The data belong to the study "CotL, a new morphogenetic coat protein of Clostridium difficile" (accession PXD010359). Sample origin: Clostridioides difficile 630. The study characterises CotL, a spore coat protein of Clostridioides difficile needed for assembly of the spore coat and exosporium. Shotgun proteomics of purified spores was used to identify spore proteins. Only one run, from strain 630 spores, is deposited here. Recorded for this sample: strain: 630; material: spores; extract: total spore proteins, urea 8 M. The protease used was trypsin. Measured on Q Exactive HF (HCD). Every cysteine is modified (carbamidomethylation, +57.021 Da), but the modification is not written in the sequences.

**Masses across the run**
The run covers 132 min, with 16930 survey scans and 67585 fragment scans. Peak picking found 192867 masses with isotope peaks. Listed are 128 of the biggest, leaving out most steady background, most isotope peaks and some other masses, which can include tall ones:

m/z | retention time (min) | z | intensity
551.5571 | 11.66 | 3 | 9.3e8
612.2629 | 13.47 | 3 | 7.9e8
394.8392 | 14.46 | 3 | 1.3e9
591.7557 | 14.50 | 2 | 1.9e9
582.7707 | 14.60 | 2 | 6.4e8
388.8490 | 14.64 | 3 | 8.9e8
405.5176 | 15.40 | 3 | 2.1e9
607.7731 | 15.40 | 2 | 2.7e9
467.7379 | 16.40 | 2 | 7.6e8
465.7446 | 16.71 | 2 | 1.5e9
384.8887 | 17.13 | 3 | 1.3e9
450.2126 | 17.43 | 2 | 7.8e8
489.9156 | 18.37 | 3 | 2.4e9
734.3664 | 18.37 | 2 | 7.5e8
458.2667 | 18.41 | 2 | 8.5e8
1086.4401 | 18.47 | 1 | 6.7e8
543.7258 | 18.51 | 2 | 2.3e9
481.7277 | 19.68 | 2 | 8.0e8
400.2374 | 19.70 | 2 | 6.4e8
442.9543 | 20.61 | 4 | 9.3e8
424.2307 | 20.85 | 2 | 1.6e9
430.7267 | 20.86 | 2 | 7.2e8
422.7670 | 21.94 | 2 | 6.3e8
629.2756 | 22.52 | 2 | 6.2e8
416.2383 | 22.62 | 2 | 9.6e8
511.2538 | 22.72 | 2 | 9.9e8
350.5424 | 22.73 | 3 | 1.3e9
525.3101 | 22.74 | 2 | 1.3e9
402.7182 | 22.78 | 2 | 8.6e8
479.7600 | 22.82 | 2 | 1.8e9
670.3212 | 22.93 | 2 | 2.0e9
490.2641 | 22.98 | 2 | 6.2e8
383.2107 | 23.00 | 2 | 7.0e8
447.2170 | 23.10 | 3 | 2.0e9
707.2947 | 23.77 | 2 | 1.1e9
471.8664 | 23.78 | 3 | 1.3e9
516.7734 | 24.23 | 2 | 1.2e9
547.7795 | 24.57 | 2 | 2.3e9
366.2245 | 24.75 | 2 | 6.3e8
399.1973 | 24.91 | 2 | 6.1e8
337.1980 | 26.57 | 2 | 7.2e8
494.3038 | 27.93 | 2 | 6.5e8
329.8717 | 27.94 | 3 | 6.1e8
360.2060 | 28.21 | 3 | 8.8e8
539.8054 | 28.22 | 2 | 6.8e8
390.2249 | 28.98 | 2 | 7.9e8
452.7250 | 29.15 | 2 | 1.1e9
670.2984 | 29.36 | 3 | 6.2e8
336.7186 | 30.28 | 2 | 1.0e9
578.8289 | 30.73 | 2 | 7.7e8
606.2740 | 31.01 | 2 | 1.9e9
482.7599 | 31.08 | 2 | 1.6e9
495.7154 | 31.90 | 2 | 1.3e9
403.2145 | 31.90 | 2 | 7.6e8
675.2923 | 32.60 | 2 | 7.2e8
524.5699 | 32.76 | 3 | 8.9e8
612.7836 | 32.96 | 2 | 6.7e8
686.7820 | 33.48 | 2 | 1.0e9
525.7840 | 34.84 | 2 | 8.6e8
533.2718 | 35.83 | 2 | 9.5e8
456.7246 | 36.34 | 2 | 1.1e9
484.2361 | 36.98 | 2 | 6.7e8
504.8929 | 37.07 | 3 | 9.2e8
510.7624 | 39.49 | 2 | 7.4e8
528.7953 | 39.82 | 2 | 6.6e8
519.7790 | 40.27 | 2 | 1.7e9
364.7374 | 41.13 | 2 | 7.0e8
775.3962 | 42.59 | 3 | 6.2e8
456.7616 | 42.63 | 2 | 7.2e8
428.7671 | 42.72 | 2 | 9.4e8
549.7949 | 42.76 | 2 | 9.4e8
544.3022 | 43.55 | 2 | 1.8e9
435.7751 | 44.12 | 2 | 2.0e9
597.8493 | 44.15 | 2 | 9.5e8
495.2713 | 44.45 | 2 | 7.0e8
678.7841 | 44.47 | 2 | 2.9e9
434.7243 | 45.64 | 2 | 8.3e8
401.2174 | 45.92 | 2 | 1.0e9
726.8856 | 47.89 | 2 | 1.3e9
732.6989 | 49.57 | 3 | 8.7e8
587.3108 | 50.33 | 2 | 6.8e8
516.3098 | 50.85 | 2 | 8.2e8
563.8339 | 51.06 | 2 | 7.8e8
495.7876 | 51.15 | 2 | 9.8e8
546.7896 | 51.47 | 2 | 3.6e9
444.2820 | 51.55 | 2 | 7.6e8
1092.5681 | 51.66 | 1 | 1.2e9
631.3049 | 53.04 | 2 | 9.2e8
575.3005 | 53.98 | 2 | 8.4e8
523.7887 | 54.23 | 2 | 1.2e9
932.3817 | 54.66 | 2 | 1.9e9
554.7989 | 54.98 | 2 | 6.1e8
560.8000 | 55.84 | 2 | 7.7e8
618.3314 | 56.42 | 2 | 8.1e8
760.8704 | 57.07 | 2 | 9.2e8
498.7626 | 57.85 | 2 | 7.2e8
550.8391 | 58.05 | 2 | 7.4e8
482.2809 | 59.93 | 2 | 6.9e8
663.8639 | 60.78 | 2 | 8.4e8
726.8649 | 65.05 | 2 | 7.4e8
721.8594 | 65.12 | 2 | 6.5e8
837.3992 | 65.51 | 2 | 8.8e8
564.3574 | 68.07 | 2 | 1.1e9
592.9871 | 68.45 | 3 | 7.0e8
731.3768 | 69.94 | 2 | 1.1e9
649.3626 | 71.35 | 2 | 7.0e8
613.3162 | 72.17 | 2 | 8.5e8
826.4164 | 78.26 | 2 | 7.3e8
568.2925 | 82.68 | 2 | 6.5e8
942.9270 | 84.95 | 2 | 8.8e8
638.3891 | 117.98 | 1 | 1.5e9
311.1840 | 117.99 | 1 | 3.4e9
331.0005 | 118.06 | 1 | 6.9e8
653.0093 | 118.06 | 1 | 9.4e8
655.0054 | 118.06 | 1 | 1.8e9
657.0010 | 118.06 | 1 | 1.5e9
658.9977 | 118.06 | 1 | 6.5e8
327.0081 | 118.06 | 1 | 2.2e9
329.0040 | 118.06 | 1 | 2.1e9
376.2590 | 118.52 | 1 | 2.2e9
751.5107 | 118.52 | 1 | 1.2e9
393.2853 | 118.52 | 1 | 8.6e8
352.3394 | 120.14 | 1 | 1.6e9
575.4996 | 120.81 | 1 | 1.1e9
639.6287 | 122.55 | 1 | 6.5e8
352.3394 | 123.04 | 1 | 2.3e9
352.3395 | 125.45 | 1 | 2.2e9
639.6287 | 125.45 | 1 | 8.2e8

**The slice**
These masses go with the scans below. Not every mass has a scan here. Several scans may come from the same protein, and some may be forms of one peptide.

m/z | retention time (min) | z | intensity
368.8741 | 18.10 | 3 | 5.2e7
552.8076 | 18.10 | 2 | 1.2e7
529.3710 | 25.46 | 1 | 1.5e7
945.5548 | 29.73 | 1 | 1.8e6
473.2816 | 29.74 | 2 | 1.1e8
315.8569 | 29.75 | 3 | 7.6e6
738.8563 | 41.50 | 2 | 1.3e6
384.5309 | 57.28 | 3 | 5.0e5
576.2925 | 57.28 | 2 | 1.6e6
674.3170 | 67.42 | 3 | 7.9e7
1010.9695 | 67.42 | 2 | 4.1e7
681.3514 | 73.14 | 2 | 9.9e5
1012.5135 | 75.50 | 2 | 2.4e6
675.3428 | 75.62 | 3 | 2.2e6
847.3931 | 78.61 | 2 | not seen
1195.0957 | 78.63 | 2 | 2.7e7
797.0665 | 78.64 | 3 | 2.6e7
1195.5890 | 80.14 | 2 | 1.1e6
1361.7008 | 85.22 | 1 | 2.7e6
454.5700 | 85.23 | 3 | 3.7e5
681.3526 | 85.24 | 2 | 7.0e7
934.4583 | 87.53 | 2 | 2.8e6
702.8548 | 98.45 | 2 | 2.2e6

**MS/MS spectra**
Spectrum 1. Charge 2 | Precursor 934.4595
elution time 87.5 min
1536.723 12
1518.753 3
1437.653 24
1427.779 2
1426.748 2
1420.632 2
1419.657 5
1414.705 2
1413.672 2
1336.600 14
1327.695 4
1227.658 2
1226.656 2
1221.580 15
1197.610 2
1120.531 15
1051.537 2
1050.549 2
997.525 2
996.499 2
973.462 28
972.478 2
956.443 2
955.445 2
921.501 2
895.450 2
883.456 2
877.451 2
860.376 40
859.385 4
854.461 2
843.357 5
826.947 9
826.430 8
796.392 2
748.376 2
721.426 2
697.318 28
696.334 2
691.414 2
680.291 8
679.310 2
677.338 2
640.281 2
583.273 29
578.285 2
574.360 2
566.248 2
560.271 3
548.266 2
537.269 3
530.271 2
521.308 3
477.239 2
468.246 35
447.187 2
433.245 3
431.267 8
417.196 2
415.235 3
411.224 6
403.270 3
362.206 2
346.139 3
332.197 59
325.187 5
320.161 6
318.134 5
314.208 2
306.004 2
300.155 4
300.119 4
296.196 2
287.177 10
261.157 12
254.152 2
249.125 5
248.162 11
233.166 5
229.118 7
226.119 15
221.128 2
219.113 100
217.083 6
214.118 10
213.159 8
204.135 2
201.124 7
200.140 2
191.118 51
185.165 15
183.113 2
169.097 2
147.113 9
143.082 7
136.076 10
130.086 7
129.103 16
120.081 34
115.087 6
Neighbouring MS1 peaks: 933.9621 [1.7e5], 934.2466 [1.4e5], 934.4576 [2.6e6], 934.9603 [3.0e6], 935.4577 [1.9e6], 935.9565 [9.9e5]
Leading candidate: AFIVTDTFLYNN[Deamidated]GYTK
Estimated confidence: very strong, 99%
Marked peaks: 120.081: Imm-F; 129.103: y1-H2O; 130.086: y1-NH3; 136.076: Imm-Y; 147.113: y1; 183.113: int. VT-H2O; 185.165: int. IV-CO; 191.118: a2; 201.124: int. VT; 213.159: int. IV; 217.083: int. TD; 219.113: b2; 221.128: int. TF-CO; 248.162: y2; 249.125: int. TF; 296.196: int. IVT-H2O; 314.208: int. IVT; 332.197: b3; 362.206: int. TFL; 403.270: a4; 411.224: y3; 417.196: int. VTDT; 431.267: b4; 468.246: y4; 566.248: y5-NH3; 583.273: y5; 679.310: y6-H2O; 680.291: y6-NH3; 697.318: y6; 843.357: y7-NH3; 860.376: y7; 877.451: b8-H2O; 895.450: b8; 955.445: y8-H2O; 956.443: y8-NH3; 973.462: y8; 1120.531: y9; 1221.580: y10; 1336.600: y11; 1420.632: y12-NH3; 1437.653: y12; 1536.723: y13

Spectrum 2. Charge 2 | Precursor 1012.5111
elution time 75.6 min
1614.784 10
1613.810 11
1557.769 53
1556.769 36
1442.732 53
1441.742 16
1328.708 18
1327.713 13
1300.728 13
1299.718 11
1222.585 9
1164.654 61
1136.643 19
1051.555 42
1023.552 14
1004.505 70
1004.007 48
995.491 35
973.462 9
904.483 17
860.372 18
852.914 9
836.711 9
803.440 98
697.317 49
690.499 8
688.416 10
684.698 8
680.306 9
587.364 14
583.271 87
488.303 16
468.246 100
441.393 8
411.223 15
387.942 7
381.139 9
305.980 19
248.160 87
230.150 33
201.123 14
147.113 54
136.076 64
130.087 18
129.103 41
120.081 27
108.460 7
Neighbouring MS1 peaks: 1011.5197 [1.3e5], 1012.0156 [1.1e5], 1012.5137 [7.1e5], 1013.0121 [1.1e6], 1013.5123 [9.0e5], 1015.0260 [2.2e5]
Relative to scan 1, the neutral mass is about 156.10 Da heavier. The peaks in common include scan 1's y1, y2, y3, y4, y5, y6, y7 and y8. Moved by the same mass: that scan's b3 to 488.303 (b4 here), b4 to 587.364 (b5 here), b8 to 1051.555 (b9 here).
Leading candidate: RAFIVTDTFLYNN[Deamidated]GYTK
Estimated confidence: very strong, 99%
Marked peaks: 120.081: Imm-F; 129.103: y1-H2O; 130.087: y1-NH3; 136.076: Imm-Y; 147.113: y1; 201.123: int. VT; 230.150: y2-H2O; 248.160: y2; 411.223: y3; 468.246: y4; 488.303: b4; 583.271: y5; 587.364: b5; 688.416: b6; 697.317: y6; 803.440: b7; 860.372: y7; 904.483: b8; 973.462: y8; 1004.007: precursor-NH3²⁺; 1004.505: precursor-NH3²⁺ 13C; 1051.555: b9; 1136.643: a10; 1164.654: b10; 1327.713: b11; 1328.708: b11 13C; 1441.742: b12; 1556.769: b13; 1557.769: b13 13C; 1613.810: b14

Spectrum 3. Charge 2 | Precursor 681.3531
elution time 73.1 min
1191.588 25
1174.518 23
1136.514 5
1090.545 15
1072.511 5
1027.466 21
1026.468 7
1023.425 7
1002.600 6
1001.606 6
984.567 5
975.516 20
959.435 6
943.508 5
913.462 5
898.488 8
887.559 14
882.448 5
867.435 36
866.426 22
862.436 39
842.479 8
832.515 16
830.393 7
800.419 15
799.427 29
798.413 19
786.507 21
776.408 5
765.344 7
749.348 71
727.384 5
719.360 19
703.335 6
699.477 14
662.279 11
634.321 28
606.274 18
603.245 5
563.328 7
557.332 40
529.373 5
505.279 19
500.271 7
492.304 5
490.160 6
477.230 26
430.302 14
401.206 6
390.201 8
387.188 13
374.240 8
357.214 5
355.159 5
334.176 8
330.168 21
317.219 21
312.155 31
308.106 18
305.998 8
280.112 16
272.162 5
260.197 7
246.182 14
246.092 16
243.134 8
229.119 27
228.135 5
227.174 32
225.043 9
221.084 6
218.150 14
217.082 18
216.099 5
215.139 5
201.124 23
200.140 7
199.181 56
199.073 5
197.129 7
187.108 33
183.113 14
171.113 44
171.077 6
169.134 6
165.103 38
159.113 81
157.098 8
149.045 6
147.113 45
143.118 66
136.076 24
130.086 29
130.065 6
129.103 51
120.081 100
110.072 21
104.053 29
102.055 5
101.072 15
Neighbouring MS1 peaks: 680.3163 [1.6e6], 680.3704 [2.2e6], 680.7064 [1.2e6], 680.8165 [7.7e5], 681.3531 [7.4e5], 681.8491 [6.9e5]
Leading candidate: AVTDLLDEMNIK
Estimated confidence: very strong, 99%
Marked peaks: 102.055: Imm-E; 104.053: Imm-M; 129.103: y1-H2O; 130.086: y1-NH3; 143.118: a2; 147.113: y1; 171.113: b2; 260.197: y2; 272.162: b3; 312.155: int. TDL-H2O; 330.168: int. TDL; 357.214: y3-NH3; 374.240: y3; 387.188: b4; 490.160: int. DEMN; 500.271: b5; 505.279: y4; 634.321: y5; 749.348: y6; 862.436: y7; 975.516: y8; 1090.545: y9; 1191.588: y10

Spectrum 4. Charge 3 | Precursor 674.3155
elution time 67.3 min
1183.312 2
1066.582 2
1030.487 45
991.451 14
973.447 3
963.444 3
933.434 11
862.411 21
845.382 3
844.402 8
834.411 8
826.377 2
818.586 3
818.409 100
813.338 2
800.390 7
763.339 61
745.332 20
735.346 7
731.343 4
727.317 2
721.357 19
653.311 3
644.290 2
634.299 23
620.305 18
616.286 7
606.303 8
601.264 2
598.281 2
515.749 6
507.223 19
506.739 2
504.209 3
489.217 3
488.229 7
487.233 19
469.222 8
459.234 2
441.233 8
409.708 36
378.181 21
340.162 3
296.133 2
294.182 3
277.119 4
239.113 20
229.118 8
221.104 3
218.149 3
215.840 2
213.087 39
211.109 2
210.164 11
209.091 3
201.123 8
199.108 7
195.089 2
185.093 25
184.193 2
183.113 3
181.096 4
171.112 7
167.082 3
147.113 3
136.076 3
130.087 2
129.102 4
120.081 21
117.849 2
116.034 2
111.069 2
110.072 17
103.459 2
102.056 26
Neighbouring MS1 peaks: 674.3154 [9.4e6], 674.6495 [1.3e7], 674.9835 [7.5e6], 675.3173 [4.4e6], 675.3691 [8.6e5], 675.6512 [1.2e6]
Leading candidate: HTTFFEVEPDPTLECAK
Estimated confidence: very strong, 99%
Marked peaks: 102.056: Imm-E; 110.072: Imm-H; 120.081: Imm-F; 129.102: y1-H2O; 130.087: y1-NH3; 147.113: y1; 171.112: int. PT-CO; 181.096: int. PT-H2O; 185.093: int. PD-CO; 199.108: int. PT; 201.123: y2-NH3; 211.109: int. EV-H2O; 213.087: int. PD; 218.149: y2; 221.104: b2-H2O; 229.118: int. EV; 239.113: b2; 277.119: int. FE; 340.162: b3; 378.181: y3; 409.708: y7²⁺; 441.233: int. PTLE; 459.234: a4; 469.222: b4-H2O; 487.233: b4; 489.217: y4-H2O; 504.209: int. TLEC; 506.739: y9-H2O²⁺; 507.223: y4; 515.749: y9²⁺; 601.264: int. PTLEC; 606.303: a5; 616.286: b5-H2O; 620.305: y5; 634.299: b5; 653.311: int. PDPTLE; 721.357: y6; 735.346: a6; 745.332: b6-H2O; 763.339: b6; 800.390: y7-H2O; 818.409: y7; 834.411: a7; 844.402: b7-H2O; 862.411: b7; 933.434: y8; 973.447: b8-H2O; 991.451: b8; 1030.487: y9

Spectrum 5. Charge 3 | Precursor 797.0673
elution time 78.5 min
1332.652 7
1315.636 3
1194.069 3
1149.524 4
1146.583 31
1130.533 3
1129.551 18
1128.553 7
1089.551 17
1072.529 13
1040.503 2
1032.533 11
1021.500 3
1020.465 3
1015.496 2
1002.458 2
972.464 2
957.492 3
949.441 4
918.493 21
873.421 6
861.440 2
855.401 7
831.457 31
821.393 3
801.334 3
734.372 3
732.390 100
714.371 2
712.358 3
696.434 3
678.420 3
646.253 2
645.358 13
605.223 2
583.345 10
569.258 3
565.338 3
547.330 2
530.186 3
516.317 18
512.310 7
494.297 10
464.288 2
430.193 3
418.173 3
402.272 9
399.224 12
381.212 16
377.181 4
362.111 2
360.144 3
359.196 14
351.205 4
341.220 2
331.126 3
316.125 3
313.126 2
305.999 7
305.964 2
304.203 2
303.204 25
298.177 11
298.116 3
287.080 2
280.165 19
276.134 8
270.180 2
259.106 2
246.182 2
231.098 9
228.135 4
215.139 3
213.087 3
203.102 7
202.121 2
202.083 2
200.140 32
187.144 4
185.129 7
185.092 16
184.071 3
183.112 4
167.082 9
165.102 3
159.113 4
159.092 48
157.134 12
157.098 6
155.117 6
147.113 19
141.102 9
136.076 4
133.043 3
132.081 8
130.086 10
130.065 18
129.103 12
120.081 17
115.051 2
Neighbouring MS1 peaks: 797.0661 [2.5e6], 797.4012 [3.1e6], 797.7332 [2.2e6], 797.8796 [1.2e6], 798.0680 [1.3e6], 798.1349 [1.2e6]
Leading candidate: LAPSLTLGCGSWGGNSVSENVGVK
Estimated confidence: very strong, 99%
Marked peaks: 115.051: int. GG; 129.103: y1-H2O; 130.086: y1-NH3; 133.043: Imm-C(cam); 147.113: y1; 157.098: int. VG; 157.134: a2; 159.092: Imm-W; 167.082: int. PS-H2O; 184.071: int. NS-H2O; 185.092: int. PS; 185.129: b2; 187.144: int. LT-CO; 202.083: int. NS; 215.139: int. LT; 246.182: y2; 259.106: int. GNS; 280.165: int. PSL-H2O; 298.177: int. PSL; 303.204: y3; 316.125: int. GGNS; 331.126: int. SEN; 351.205: b4-H2O; 399.224: int. PSLT; 402.272: y4; 430.193: int. VSEN; 464.288: b5-H2O; 512.310: int. PSLTL; 516.317: y5; 565.338: b6-H2O; 583.345: b6; 645.358: y6; 678.420: b7-H2O; 696.434: b7; 732.390: y7; 831.457: y8; 918.493: y9; 1032.533: y10; 1072.529: y11-NH3; 1089.551: y11; 1129.551: y12-NH3; 1146.583: y12; 1315.636: y13-NH3; 1332.652: y13

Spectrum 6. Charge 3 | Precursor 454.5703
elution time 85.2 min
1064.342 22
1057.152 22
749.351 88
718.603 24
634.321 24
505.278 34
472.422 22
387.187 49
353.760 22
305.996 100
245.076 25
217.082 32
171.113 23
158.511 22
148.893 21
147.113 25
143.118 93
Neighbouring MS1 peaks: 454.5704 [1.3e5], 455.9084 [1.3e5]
Same neutral mass as scan 3, at another charge, but 12 min later. The peaks in common include scan 3's b2, b4, y1, y4, y5 and y6.
Leading candidate: AVTDLLDEMNIK
Estimated confidence: very strong, 99%
Marked peaks: 143.118: a2; 147.113: y1; 171.113: b2; 217.082: int. TD; 245.076: int. DE; 387.187: b4; 505.278: y4; 634.321: y5; 749.351: y6

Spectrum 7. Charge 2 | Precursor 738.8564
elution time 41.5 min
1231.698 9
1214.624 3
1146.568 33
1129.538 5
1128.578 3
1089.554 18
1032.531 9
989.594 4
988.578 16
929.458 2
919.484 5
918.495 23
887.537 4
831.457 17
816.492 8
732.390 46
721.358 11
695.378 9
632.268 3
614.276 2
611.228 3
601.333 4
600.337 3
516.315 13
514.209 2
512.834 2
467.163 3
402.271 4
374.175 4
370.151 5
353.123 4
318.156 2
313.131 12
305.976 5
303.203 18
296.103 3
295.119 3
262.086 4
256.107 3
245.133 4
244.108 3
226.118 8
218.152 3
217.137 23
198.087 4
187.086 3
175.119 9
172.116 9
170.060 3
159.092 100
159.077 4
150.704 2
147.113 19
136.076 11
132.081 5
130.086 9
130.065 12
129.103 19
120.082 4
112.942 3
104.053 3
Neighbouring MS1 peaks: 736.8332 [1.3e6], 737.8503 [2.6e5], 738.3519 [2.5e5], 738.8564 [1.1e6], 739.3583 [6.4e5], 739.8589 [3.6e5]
Relative to scan 5, this peptide measures about 912.48 Da lighter. The peaks in common include scan 5's y4, y5, y7, y8, y9, y10, y11 and y12.
Leading candidate: GSWGGNSVSENVGVK
Estimated confidence: very strong, 99%
Marked peaks: 129.103: y1-H2O; 130.086: y1-NH3; 147.113: y1; 159.092: Imm-W; 244.108: int. WG; 303.203: y3; 313.131: b3-H2O; 370.151: b4-H2O; 402.271: y4; 516.315: y5; 732.390: y7; 831.457: y8; 918.495: y9; 1032.531: y10; 1089.554: y11; 1128.578: y12-H2O; 1129.538: y12-NH3; 1146.568: y12

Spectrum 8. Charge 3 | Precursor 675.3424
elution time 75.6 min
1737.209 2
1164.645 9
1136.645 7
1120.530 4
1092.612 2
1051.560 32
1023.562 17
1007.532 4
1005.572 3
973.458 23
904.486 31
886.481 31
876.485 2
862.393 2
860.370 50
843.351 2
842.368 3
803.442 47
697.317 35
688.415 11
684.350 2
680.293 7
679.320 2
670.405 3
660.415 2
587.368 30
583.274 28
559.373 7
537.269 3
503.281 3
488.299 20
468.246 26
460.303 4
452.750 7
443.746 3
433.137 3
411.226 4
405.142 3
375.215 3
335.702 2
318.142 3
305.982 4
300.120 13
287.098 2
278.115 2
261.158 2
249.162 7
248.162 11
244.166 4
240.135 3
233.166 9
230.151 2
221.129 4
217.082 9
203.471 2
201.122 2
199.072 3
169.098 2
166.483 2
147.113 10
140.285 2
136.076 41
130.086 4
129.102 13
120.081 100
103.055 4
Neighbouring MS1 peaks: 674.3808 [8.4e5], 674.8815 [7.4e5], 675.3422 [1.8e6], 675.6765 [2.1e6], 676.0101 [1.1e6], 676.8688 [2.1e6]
Same neutral mass as scan 2, in a different charge state and at about the same time. Recurring here: that scan's b10, y1, y2, y3, y4, y5, y6 and y8.
Leading candidate: RAFIVTDTFLYNN[Deamidated]GYTK
Estimated confidence: very strong, 99%
Marked peaks: 120.081: Imm-F; 129.102: y1-H2O; 130.086: y1-NH3; 136.076: Imm-Y; 147.113: y1; 199.072: int. TD-H2O; 201.122: int. VT; 217.082: int. TD; 230.151: y2-H2O; 233.166: int. FI-CO; 248.162: y2; 261.158: int. FI; 278.115: int. YN; 287.098: int. NN[Deamidated]G; 335.702: b6-H2O²⁺; 375.215: b3; 411.226: y3; 443.746: b8-H2O²⁺; 452.750: b8²⁺; 460.303: a4; 468.246: y4; 488.299: b4; 559.373: a5; 583.274: y5; 587.368: b5; 670.405: b6-H2O; 680.293: y6-NH3; 688.415: b6; 697.317: y6; 803.442: b7; 842.368: y7-H2O; 843.351: y7-NH3; 886.481: b8-H2O; 904.486: b8; 973.458: y8; 1023.562: a9; 1051.560: b9; 1120.530: y9; 1136.645: a10; 1164.645: b10

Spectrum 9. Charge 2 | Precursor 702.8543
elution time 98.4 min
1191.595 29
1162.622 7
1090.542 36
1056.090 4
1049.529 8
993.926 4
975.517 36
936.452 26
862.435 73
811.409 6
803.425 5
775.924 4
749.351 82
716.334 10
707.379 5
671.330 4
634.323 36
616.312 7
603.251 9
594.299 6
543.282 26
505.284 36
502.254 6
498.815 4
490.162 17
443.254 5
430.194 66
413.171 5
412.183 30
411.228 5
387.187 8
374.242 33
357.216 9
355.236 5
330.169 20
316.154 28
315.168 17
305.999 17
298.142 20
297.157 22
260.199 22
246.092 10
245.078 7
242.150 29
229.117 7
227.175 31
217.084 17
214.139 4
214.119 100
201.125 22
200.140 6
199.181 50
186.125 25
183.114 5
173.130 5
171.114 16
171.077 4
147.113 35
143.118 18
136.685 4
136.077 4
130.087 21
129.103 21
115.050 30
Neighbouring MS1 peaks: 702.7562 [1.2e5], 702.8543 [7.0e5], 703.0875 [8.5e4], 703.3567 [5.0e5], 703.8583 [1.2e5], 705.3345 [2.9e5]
Compared with scan 3, this peptide measures about 43.00 Da heavier. The peaks in common include that scan's y3, y4, y5, y6, y7, y8, y9 and y10. Moved by the same mass: scan 3's b2 to 214.119, b3 to 315.168, b4 to 430.194, b5 to 543.282.
Leading candidate: [Carbamyl]-AVTDLLDEMNIK
Estimated confidence: strong, 90%
Marked peaks: 115.050: b1; 129.103: y1-H2O; 130.087: y1-NH3; 147.113: y1; 173.130: int. VT-CO; 183.114: int. VT-H2O; 186.125: a2; 199.181: int. LL-CO; 201.125: int. VT; 214.119: b2; 217.084: int. TD; 227.175: int. LL; 229.117: int. DL; 245.078: int. DE; 246.092: int. MN; 260.199: y2; 297.157: b3-H2O; 315.168: b3; 330.169: int. TDL; 357.216: y3-NH3; 374.242: y3; 412.183: b4-H2O; 430.194: b4; 490.162: int. DEMN; 505.284: y4; 543.282: b5; 616.312: y5-H2O; 634.323: y5; 749.351: y6; 862.435: y7; 975.517: y8; 1090.542: y9; 1191.595: y10

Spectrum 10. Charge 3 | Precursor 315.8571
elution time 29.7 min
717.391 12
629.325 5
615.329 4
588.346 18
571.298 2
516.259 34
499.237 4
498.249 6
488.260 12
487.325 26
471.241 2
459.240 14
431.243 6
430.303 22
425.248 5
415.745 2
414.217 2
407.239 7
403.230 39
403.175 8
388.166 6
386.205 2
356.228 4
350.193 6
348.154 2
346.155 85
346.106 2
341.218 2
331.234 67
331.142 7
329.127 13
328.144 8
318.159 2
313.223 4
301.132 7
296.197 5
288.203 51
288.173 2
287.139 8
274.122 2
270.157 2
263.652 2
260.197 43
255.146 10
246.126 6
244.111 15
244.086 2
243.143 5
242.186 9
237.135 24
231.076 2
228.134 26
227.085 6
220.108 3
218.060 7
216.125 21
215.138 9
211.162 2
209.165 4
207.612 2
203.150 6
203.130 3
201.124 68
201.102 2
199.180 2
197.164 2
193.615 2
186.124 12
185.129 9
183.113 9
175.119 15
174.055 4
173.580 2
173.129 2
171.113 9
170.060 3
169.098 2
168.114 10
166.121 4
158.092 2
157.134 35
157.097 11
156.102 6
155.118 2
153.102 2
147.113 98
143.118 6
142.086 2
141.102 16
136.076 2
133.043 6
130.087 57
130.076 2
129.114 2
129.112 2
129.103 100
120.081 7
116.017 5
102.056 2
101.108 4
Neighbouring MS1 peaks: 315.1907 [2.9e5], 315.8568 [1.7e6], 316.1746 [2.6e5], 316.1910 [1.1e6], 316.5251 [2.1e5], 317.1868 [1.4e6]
Leading candidate: KGCLGVALK
Estimated confidence: very strong, 99%
Marked peaks: 101.108: a1; 129.103: y1-H2O; 130.087: y1-NH3; 133.043: Imm-C(cam); 143.118: int. LG-CO; 147.113: y1; 157.097: int. GV; 157.134: int. AL-CO; 166.121: y3²⁺; 168.114: b2-H2O; 169.098: b2-NH3; 171.113: int. LG; 173.580: b3²⁺; 185.129: int. AL; 186.124: b2; 218.060: int. GC; 228.134: int. GVA; 242.186: y2-H2O; 246.126: int. CL-CO; 260.197: y2; 274.122: int. CL; 313.223: y3-H2O; 318.159: a3; 328.144: b3-H2O; 329.127: b3-NH3; 331.142: int. GCL; 331.234: y3; 341.218: int. LGVA; 346.155: b3; 388.166: int. GCLG; 430.303: y4; 431.243: a4; 459.240: b4; 487.325: y5; 498.249: b5-H2O; 499.237: b5-NH3; 516.259: b5; 615.329: b6

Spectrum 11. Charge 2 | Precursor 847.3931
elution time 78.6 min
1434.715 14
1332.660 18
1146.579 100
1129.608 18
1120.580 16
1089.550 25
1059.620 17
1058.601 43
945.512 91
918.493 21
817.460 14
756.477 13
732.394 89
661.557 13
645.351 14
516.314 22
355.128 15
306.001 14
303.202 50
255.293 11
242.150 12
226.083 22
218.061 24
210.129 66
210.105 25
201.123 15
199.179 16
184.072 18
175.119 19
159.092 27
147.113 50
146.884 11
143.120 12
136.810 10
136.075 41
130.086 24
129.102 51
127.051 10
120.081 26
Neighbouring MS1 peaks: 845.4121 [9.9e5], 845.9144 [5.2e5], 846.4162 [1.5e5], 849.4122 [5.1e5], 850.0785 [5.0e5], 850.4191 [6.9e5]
Relative to scan 7, the neutral mass is about 217.07 Da heavier. Shared peaks include that scan's y1, y3, y5, y7, y9, y11 and y12.
Leading candidate: GCGSWGGNSVSENVGVK
Estimated confidence: strong, 90%
Marked peaks: 129.102: y1-H2O; 130.086: y1-NH3; 147.113: y1; 159.092: Imm-W; 218.061: b2; 303.202: y3; 516.314: y5; 645.351: y6; 732.394: y7; 918.493: y9; 1089.550: y11; 1146.579: y12; 1332.660: y13

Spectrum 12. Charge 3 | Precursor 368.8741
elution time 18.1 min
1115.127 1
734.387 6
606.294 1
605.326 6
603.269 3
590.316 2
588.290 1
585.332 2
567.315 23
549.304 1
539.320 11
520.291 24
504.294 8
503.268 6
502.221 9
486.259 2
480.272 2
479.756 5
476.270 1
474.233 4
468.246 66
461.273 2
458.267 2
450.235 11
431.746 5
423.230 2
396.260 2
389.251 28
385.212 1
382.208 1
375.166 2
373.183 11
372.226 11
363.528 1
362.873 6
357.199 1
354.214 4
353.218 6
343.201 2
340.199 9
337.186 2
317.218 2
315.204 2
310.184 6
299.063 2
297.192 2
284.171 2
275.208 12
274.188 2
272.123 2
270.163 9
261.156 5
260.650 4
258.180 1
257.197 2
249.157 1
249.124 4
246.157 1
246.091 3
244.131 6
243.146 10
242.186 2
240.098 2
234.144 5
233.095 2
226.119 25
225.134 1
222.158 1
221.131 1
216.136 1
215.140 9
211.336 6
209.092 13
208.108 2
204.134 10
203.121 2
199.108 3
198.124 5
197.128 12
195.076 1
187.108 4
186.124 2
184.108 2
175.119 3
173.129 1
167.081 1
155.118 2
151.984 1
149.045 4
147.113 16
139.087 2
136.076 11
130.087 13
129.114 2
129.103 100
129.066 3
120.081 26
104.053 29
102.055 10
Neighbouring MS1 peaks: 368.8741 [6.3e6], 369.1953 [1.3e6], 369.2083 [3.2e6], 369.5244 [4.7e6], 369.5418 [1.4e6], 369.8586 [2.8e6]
Leading candidate: ELKDVMNKK
Estimated confidence: very strong, 99%
Marked peaks: 102.055: a1; 104.053: Imm-M; 129.103: y1-H2O; 130.087: y1-NH3; 147.113: y1; 215.140: a2; 216.136: int. KD-CO; 242.186: int. LK; 243.146: int. NK; 244.131: int. KD; 246.091: int. MN; 257.197: y2-H2O; 258.180: y2-NH3; 260.650: y4²⁺; 275.208: y2; 310.184: y5²⁺; 343.201: int. KDV; 353.218: b3-H2O; 362.873: precursor-H2O³⁺; 372.226: y3-NH3; 389.251: y3; 423.230: y7-NH3²⁺; 431.746: y7²⁺; 468.246: b4-H2O; 479.756: b8²⁺; 486.259: b4; 503.268: y4-NH3; 520.291: y4; 567.315: b5-H2O; 734.387: y6

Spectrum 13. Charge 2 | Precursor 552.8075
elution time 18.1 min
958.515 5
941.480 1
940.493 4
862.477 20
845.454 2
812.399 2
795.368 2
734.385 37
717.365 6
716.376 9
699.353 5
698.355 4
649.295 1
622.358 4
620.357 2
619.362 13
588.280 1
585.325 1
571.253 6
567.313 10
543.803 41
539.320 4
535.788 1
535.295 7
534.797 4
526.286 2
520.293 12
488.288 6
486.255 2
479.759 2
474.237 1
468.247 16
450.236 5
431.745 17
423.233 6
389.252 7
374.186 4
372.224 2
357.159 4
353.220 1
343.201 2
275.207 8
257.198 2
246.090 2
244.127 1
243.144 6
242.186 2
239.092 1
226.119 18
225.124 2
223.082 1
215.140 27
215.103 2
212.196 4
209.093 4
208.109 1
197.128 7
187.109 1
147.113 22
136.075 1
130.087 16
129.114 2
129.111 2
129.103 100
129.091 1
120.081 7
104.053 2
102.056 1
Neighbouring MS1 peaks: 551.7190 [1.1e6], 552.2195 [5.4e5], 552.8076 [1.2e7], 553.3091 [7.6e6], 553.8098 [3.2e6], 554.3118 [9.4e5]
The same neutral mass as scan 12, at another charge and at about the same time. Recurring here: that scan's b4, b8²⁺, y1, y2, y3, y4, y6 and y7²⁺.
Leading candidate: ELKDVMNKK
Estimated confidence: very strong, 99%
Marked peaks: 102.056: a1; 104.053: Imm-M; 129.103: y1-H2O; 130.087: y1-NH3; 147.113: y1; 187.109: int. DV-CO; 215.103: int. DV; 215.140: a2; 225.124: b2-H2O; 242.186: int. LK; 243.144: int. NK; 244.127: int. KD; 246.090: int. MN; 257.198: y2-H2O; 275.207: y2; 343.201: int. KDV; 353.220: b3-H2O; 372.224: y3-NH3; 374.186: int. MNK; 389.252: y3; 423.233: y7-NH3²⁺; 431.745: y7²⁺; 468.247: b4-H2O; 474.237: int. KDVM; 479.759: b8²⁺; 486.255: b4; 488.288: y8²⁺; 520.293: y4; 543.803: precursor-H2O²⁺; 567.313: b5-H2O; 585.325: b5; 619.362: y5; 698.355: b6-H2O; 716.376: b6; 717.365: y6-NH3; 734.385: y6; 812.399: b7-H2O; 845.454: y7-NH3; 862.477: y7; 940.493: b8-H2O; 941.480: b8-NH3; 958.515: b8

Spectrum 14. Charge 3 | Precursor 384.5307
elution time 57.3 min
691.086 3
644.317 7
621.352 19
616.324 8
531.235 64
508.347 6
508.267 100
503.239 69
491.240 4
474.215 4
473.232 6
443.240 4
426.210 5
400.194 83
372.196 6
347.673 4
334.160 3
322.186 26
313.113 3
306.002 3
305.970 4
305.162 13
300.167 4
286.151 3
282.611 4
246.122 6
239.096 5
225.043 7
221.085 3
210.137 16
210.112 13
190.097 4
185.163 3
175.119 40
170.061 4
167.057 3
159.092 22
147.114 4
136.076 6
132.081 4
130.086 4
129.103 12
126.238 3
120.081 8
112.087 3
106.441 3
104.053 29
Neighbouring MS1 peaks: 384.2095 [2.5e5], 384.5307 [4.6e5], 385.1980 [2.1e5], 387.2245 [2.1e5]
Leading candidate: RENMLWFR
Estimated confidence: very strong, 99%
Marked peaks: 104.053: Imm-M; 112.087: Imm-R-NH3; 120.081: Imm-F; 159.092: Imm-W; 175.119: y1; 246.122: y3-NH3²⁺; 286.151: b2; 305.162: y2-NH3; 322.186: y2; 372.196: a3; 400.194: b3; 491.240: y3-NH3; 503.239: a4; 508.267: y3; 531.235: b4; 616.324: a5; 621.352: y4; 644.317: b5

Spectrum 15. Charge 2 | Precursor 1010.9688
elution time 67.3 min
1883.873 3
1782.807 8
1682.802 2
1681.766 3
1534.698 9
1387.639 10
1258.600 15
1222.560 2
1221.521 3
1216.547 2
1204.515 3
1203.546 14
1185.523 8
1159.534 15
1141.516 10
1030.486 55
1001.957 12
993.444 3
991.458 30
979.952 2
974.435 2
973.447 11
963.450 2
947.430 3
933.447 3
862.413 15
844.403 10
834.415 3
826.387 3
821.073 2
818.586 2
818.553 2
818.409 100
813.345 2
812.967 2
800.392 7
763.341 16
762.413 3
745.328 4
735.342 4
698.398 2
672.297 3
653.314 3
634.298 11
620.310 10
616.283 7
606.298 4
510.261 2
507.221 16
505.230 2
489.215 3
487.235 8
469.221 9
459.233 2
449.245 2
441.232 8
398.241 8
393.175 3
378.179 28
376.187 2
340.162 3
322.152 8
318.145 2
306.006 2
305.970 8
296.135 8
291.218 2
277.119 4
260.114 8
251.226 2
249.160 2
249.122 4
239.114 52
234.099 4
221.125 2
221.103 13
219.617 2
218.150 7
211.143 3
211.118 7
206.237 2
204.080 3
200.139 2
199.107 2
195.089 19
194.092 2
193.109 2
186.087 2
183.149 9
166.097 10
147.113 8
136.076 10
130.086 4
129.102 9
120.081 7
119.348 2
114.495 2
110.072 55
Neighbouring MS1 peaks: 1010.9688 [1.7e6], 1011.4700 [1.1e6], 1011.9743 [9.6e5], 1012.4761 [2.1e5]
Same neutral mass as scan 4, at another charge and at about the same time. Shared peaks include that scan's y1, y2, y3, y4, y5, y7, y8 and y9.
Leading candidate: HTTFFEVEPDPTLECAK
Estimated confidence: very strong, 99%
Marked peaks: 110.072: Imm-H; 120.081: Imm-F; 129.102: y1-H2O; 130.086: y1-NH3; 147.113: y1; 199.107: int. PT; 200.139: y2-H2O; 211.118: a2; 218.150: y2; 221.103: b2-H2O; 239.114: b2; 249.122: int. TF; 277.119: int. FE; 322.152: b3-H2O; 340.162: b3; 376.187: int. FEV; 378.179: y3; 441.232: int. PTLE; 459.233: a4; 469.221: b4-H2O; 487.235: b4; 489.215: y4-H2O; 505.230: int. FEVE; 507.221: y4; 616.283: b5-H2O; 620.310: y5; 634.298: b5; 653.314: int. PDPTLE; 735.342: a6; 745.328: b6-H2O; 763.341: b6; 800.392: y7-H2O; 818.409: y7; 834.415: a7; 844.403: b7-H2O; 862.413: b7; 933.447: y8; 973.447: b8-H2O; 991.458: b8; 1001.957: precursor-H2O²⁺; 1030.486: y9; 1141.516: y10-H2O; 1159.534: y10; 1185.523: b10-H2O; 1203.546: b10; 1258.600: y11; 1387.639: y12; 1534.698: y13; 1681.766: y14; 1782.807: y15; 1883.873: y16

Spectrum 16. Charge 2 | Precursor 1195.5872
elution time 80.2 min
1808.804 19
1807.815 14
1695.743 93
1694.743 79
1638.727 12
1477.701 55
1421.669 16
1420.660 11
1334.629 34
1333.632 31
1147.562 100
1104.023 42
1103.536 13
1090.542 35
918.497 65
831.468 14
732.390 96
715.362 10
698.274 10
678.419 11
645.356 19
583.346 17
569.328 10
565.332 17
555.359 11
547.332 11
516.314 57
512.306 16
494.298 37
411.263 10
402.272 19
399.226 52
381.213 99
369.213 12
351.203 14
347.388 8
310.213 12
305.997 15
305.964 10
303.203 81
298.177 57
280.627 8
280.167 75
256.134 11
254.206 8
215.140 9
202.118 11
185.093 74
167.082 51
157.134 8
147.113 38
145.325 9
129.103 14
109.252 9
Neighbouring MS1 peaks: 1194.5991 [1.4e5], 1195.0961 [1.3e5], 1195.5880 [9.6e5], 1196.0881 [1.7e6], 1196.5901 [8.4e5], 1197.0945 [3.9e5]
Relative to scan 5, the neutral mass is about 0.98 Da heavier. Shared peaks include scan 5's y1, y3, y4, y5, y6, y7, y8 and y9. Shifted by that mass: scan 5's y11 to 1090.542, y12 to 1147.562, y13 to 1333.632.
Leading candidate: LAPSLTLGCGSWGGN[Deamidated]SVSENVGVK
Estimated confidence: very strong, 98%
Marked peaks: 129.103: y1-H2O; 147.113: y1; 157.134: a2; 167.082: int. PS-H2O; 185.093: int. PS; 215.140: int. LT; 280.167: int. PSL-H2O; 298.177: int. PSL; 303.203: y3; 351.203: b4-H2O; 369.213: b4; 399.226: int. PSLT; 402.272: y4; 512.306: int. PSLTL; 516.314: y5; 565.332: b6-H2O; 569.328: int. PSLTLG; 583.346: b6; 645.356: y6; 678.419: b7-H2O; 715.362: y7-NH3; 732.390: y7; 831.468: y8; 918.497: y9; 1090.542: y11; 1103.536: y22²⁺; 1147.562: y12; 1333.632: y13; 1334.629: y13 13C; 1420.660: y14; 1421.669: y14 13C; 1477.701: y15; 1694.743: y17; 1695.743: y17 13C; 1807.815: y18; 1808.804: y18 13C

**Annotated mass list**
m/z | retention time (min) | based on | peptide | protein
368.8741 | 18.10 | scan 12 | ELKDVMNKK | Aldehyde-alcohol dehydrogenase (A0AB74Q8D4)
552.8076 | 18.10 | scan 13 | ELKDVMNKK | Aldehyde-alcohol dehydrogenase (A0AB74Q8D4)
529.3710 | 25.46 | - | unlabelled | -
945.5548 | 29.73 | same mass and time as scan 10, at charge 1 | KGCLGVALK | Aldehyde-alcohol dehydrogenase (A0AB74Q8D4)
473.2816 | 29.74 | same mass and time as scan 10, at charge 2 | KGCLGVALK | Aldehyde-alcohol dehydrogenase (A0AB74Q8D4)
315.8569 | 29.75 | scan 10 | KGCLGVALK | Aldehyde-alcohol dehydrogenase (A0AB74Q8D4)
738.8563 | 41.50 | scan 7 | GSWGGNSVSENVGVK | Aldehyde-alcohol dehydrogenase (A0AB74Q8D4)
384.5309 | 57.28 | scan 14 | RENMLWFR | Aldehyde-alcohol dehydrogenase (A0AB74Q8D4)
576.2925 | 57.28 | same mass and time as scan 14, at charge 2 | RENMLWFR | Aldehyde-alcohol dehydrogenase (A0AB74Q8D4)
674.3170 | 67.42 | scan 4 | HTTFFEVEPDPTLECAK | Aldehyde-alcohol dehydrogenase (A0AB74Q8D4)
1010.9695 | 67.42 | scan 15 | HTTFFEVEPDPTLECAK | Aldehyde-alcohol dehydrogenase (A0AB74Q8D4)
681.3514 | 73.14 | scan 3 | AVTDLLDEMNIK | Aldehyde-alcohol dehydrogenase (A0AB74Q8D4)
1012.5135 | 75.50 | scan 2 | RAFIVTDTFLYNN[Deamidated]GYTK | Aldehyde-alcohol dehydrogenase (A0AB74Q8D4)
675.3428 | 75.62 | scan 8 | RAFIVTDTFLYNN[Deamidated]GYTK | Aldehyde-alcohol dehydrogenase (A0AB74Q8D4)
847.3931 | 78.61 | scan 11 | GCGSWGGNSVSENVGVK | Aldehyde-alcohol dehydrogenase (A0AB74Q8D4)
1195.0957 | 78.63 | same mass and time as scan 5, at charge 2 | LAPSLTLGCGSWGGNSVSENVGVK | Aldehyde-alcohol dehydrogenase (A0AB74Q8D4)
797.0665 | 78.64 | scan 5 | LAPSLTLGCGSWGGNSVSENVGVK | Aldehyde-alcohol dehydrogenase (A0AB74Q8D4)
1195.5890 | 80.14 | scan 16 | LAPSLTLGCGSWGGN[Deamidated]SVSENVGVK | Aldehyde-alcohol dehydrogenase (A0AB74Q8D4)
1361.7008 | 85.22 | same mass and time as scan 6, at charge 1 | AVTDLLDEMNIK | Aldehyde-alcohol dehydrogenase (A0AB74Q8D4)
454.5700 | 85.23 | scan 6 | AVTDLLDEMNIK | Aldehyde-alcohol dehydrogenase (A0AB74Q8D4)
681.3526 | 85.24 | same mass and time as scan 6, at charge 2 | AVTDLLDEMNIK | Aldehyde-alcohol dehydrogenase (A0AB74Q8D4)
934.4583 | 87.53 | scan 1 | AFIVTDTFLYNN[Deamidated]GYTK | Aldehyde-alcohol dehydrogenase (A0AB74Q8D4)
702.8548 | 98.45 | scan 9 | [Carbamyl]-AVTDLLDEMNIK | Aldehyde-alcohol dehydrogenase (A0AB74Q8D4)

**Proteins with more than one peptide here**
- Scans 1, 2, 3, 4, 5, 6, 7, 8, 9, 10, 11, 12, 13, 14, 15 and 16: 10 peptides of Aldehyde-alcohol dehydrogenase (adhE_1, A0AB74Q8D4). These scans cover residues 433-456, 468-475 and 484-547 of its 884 residues.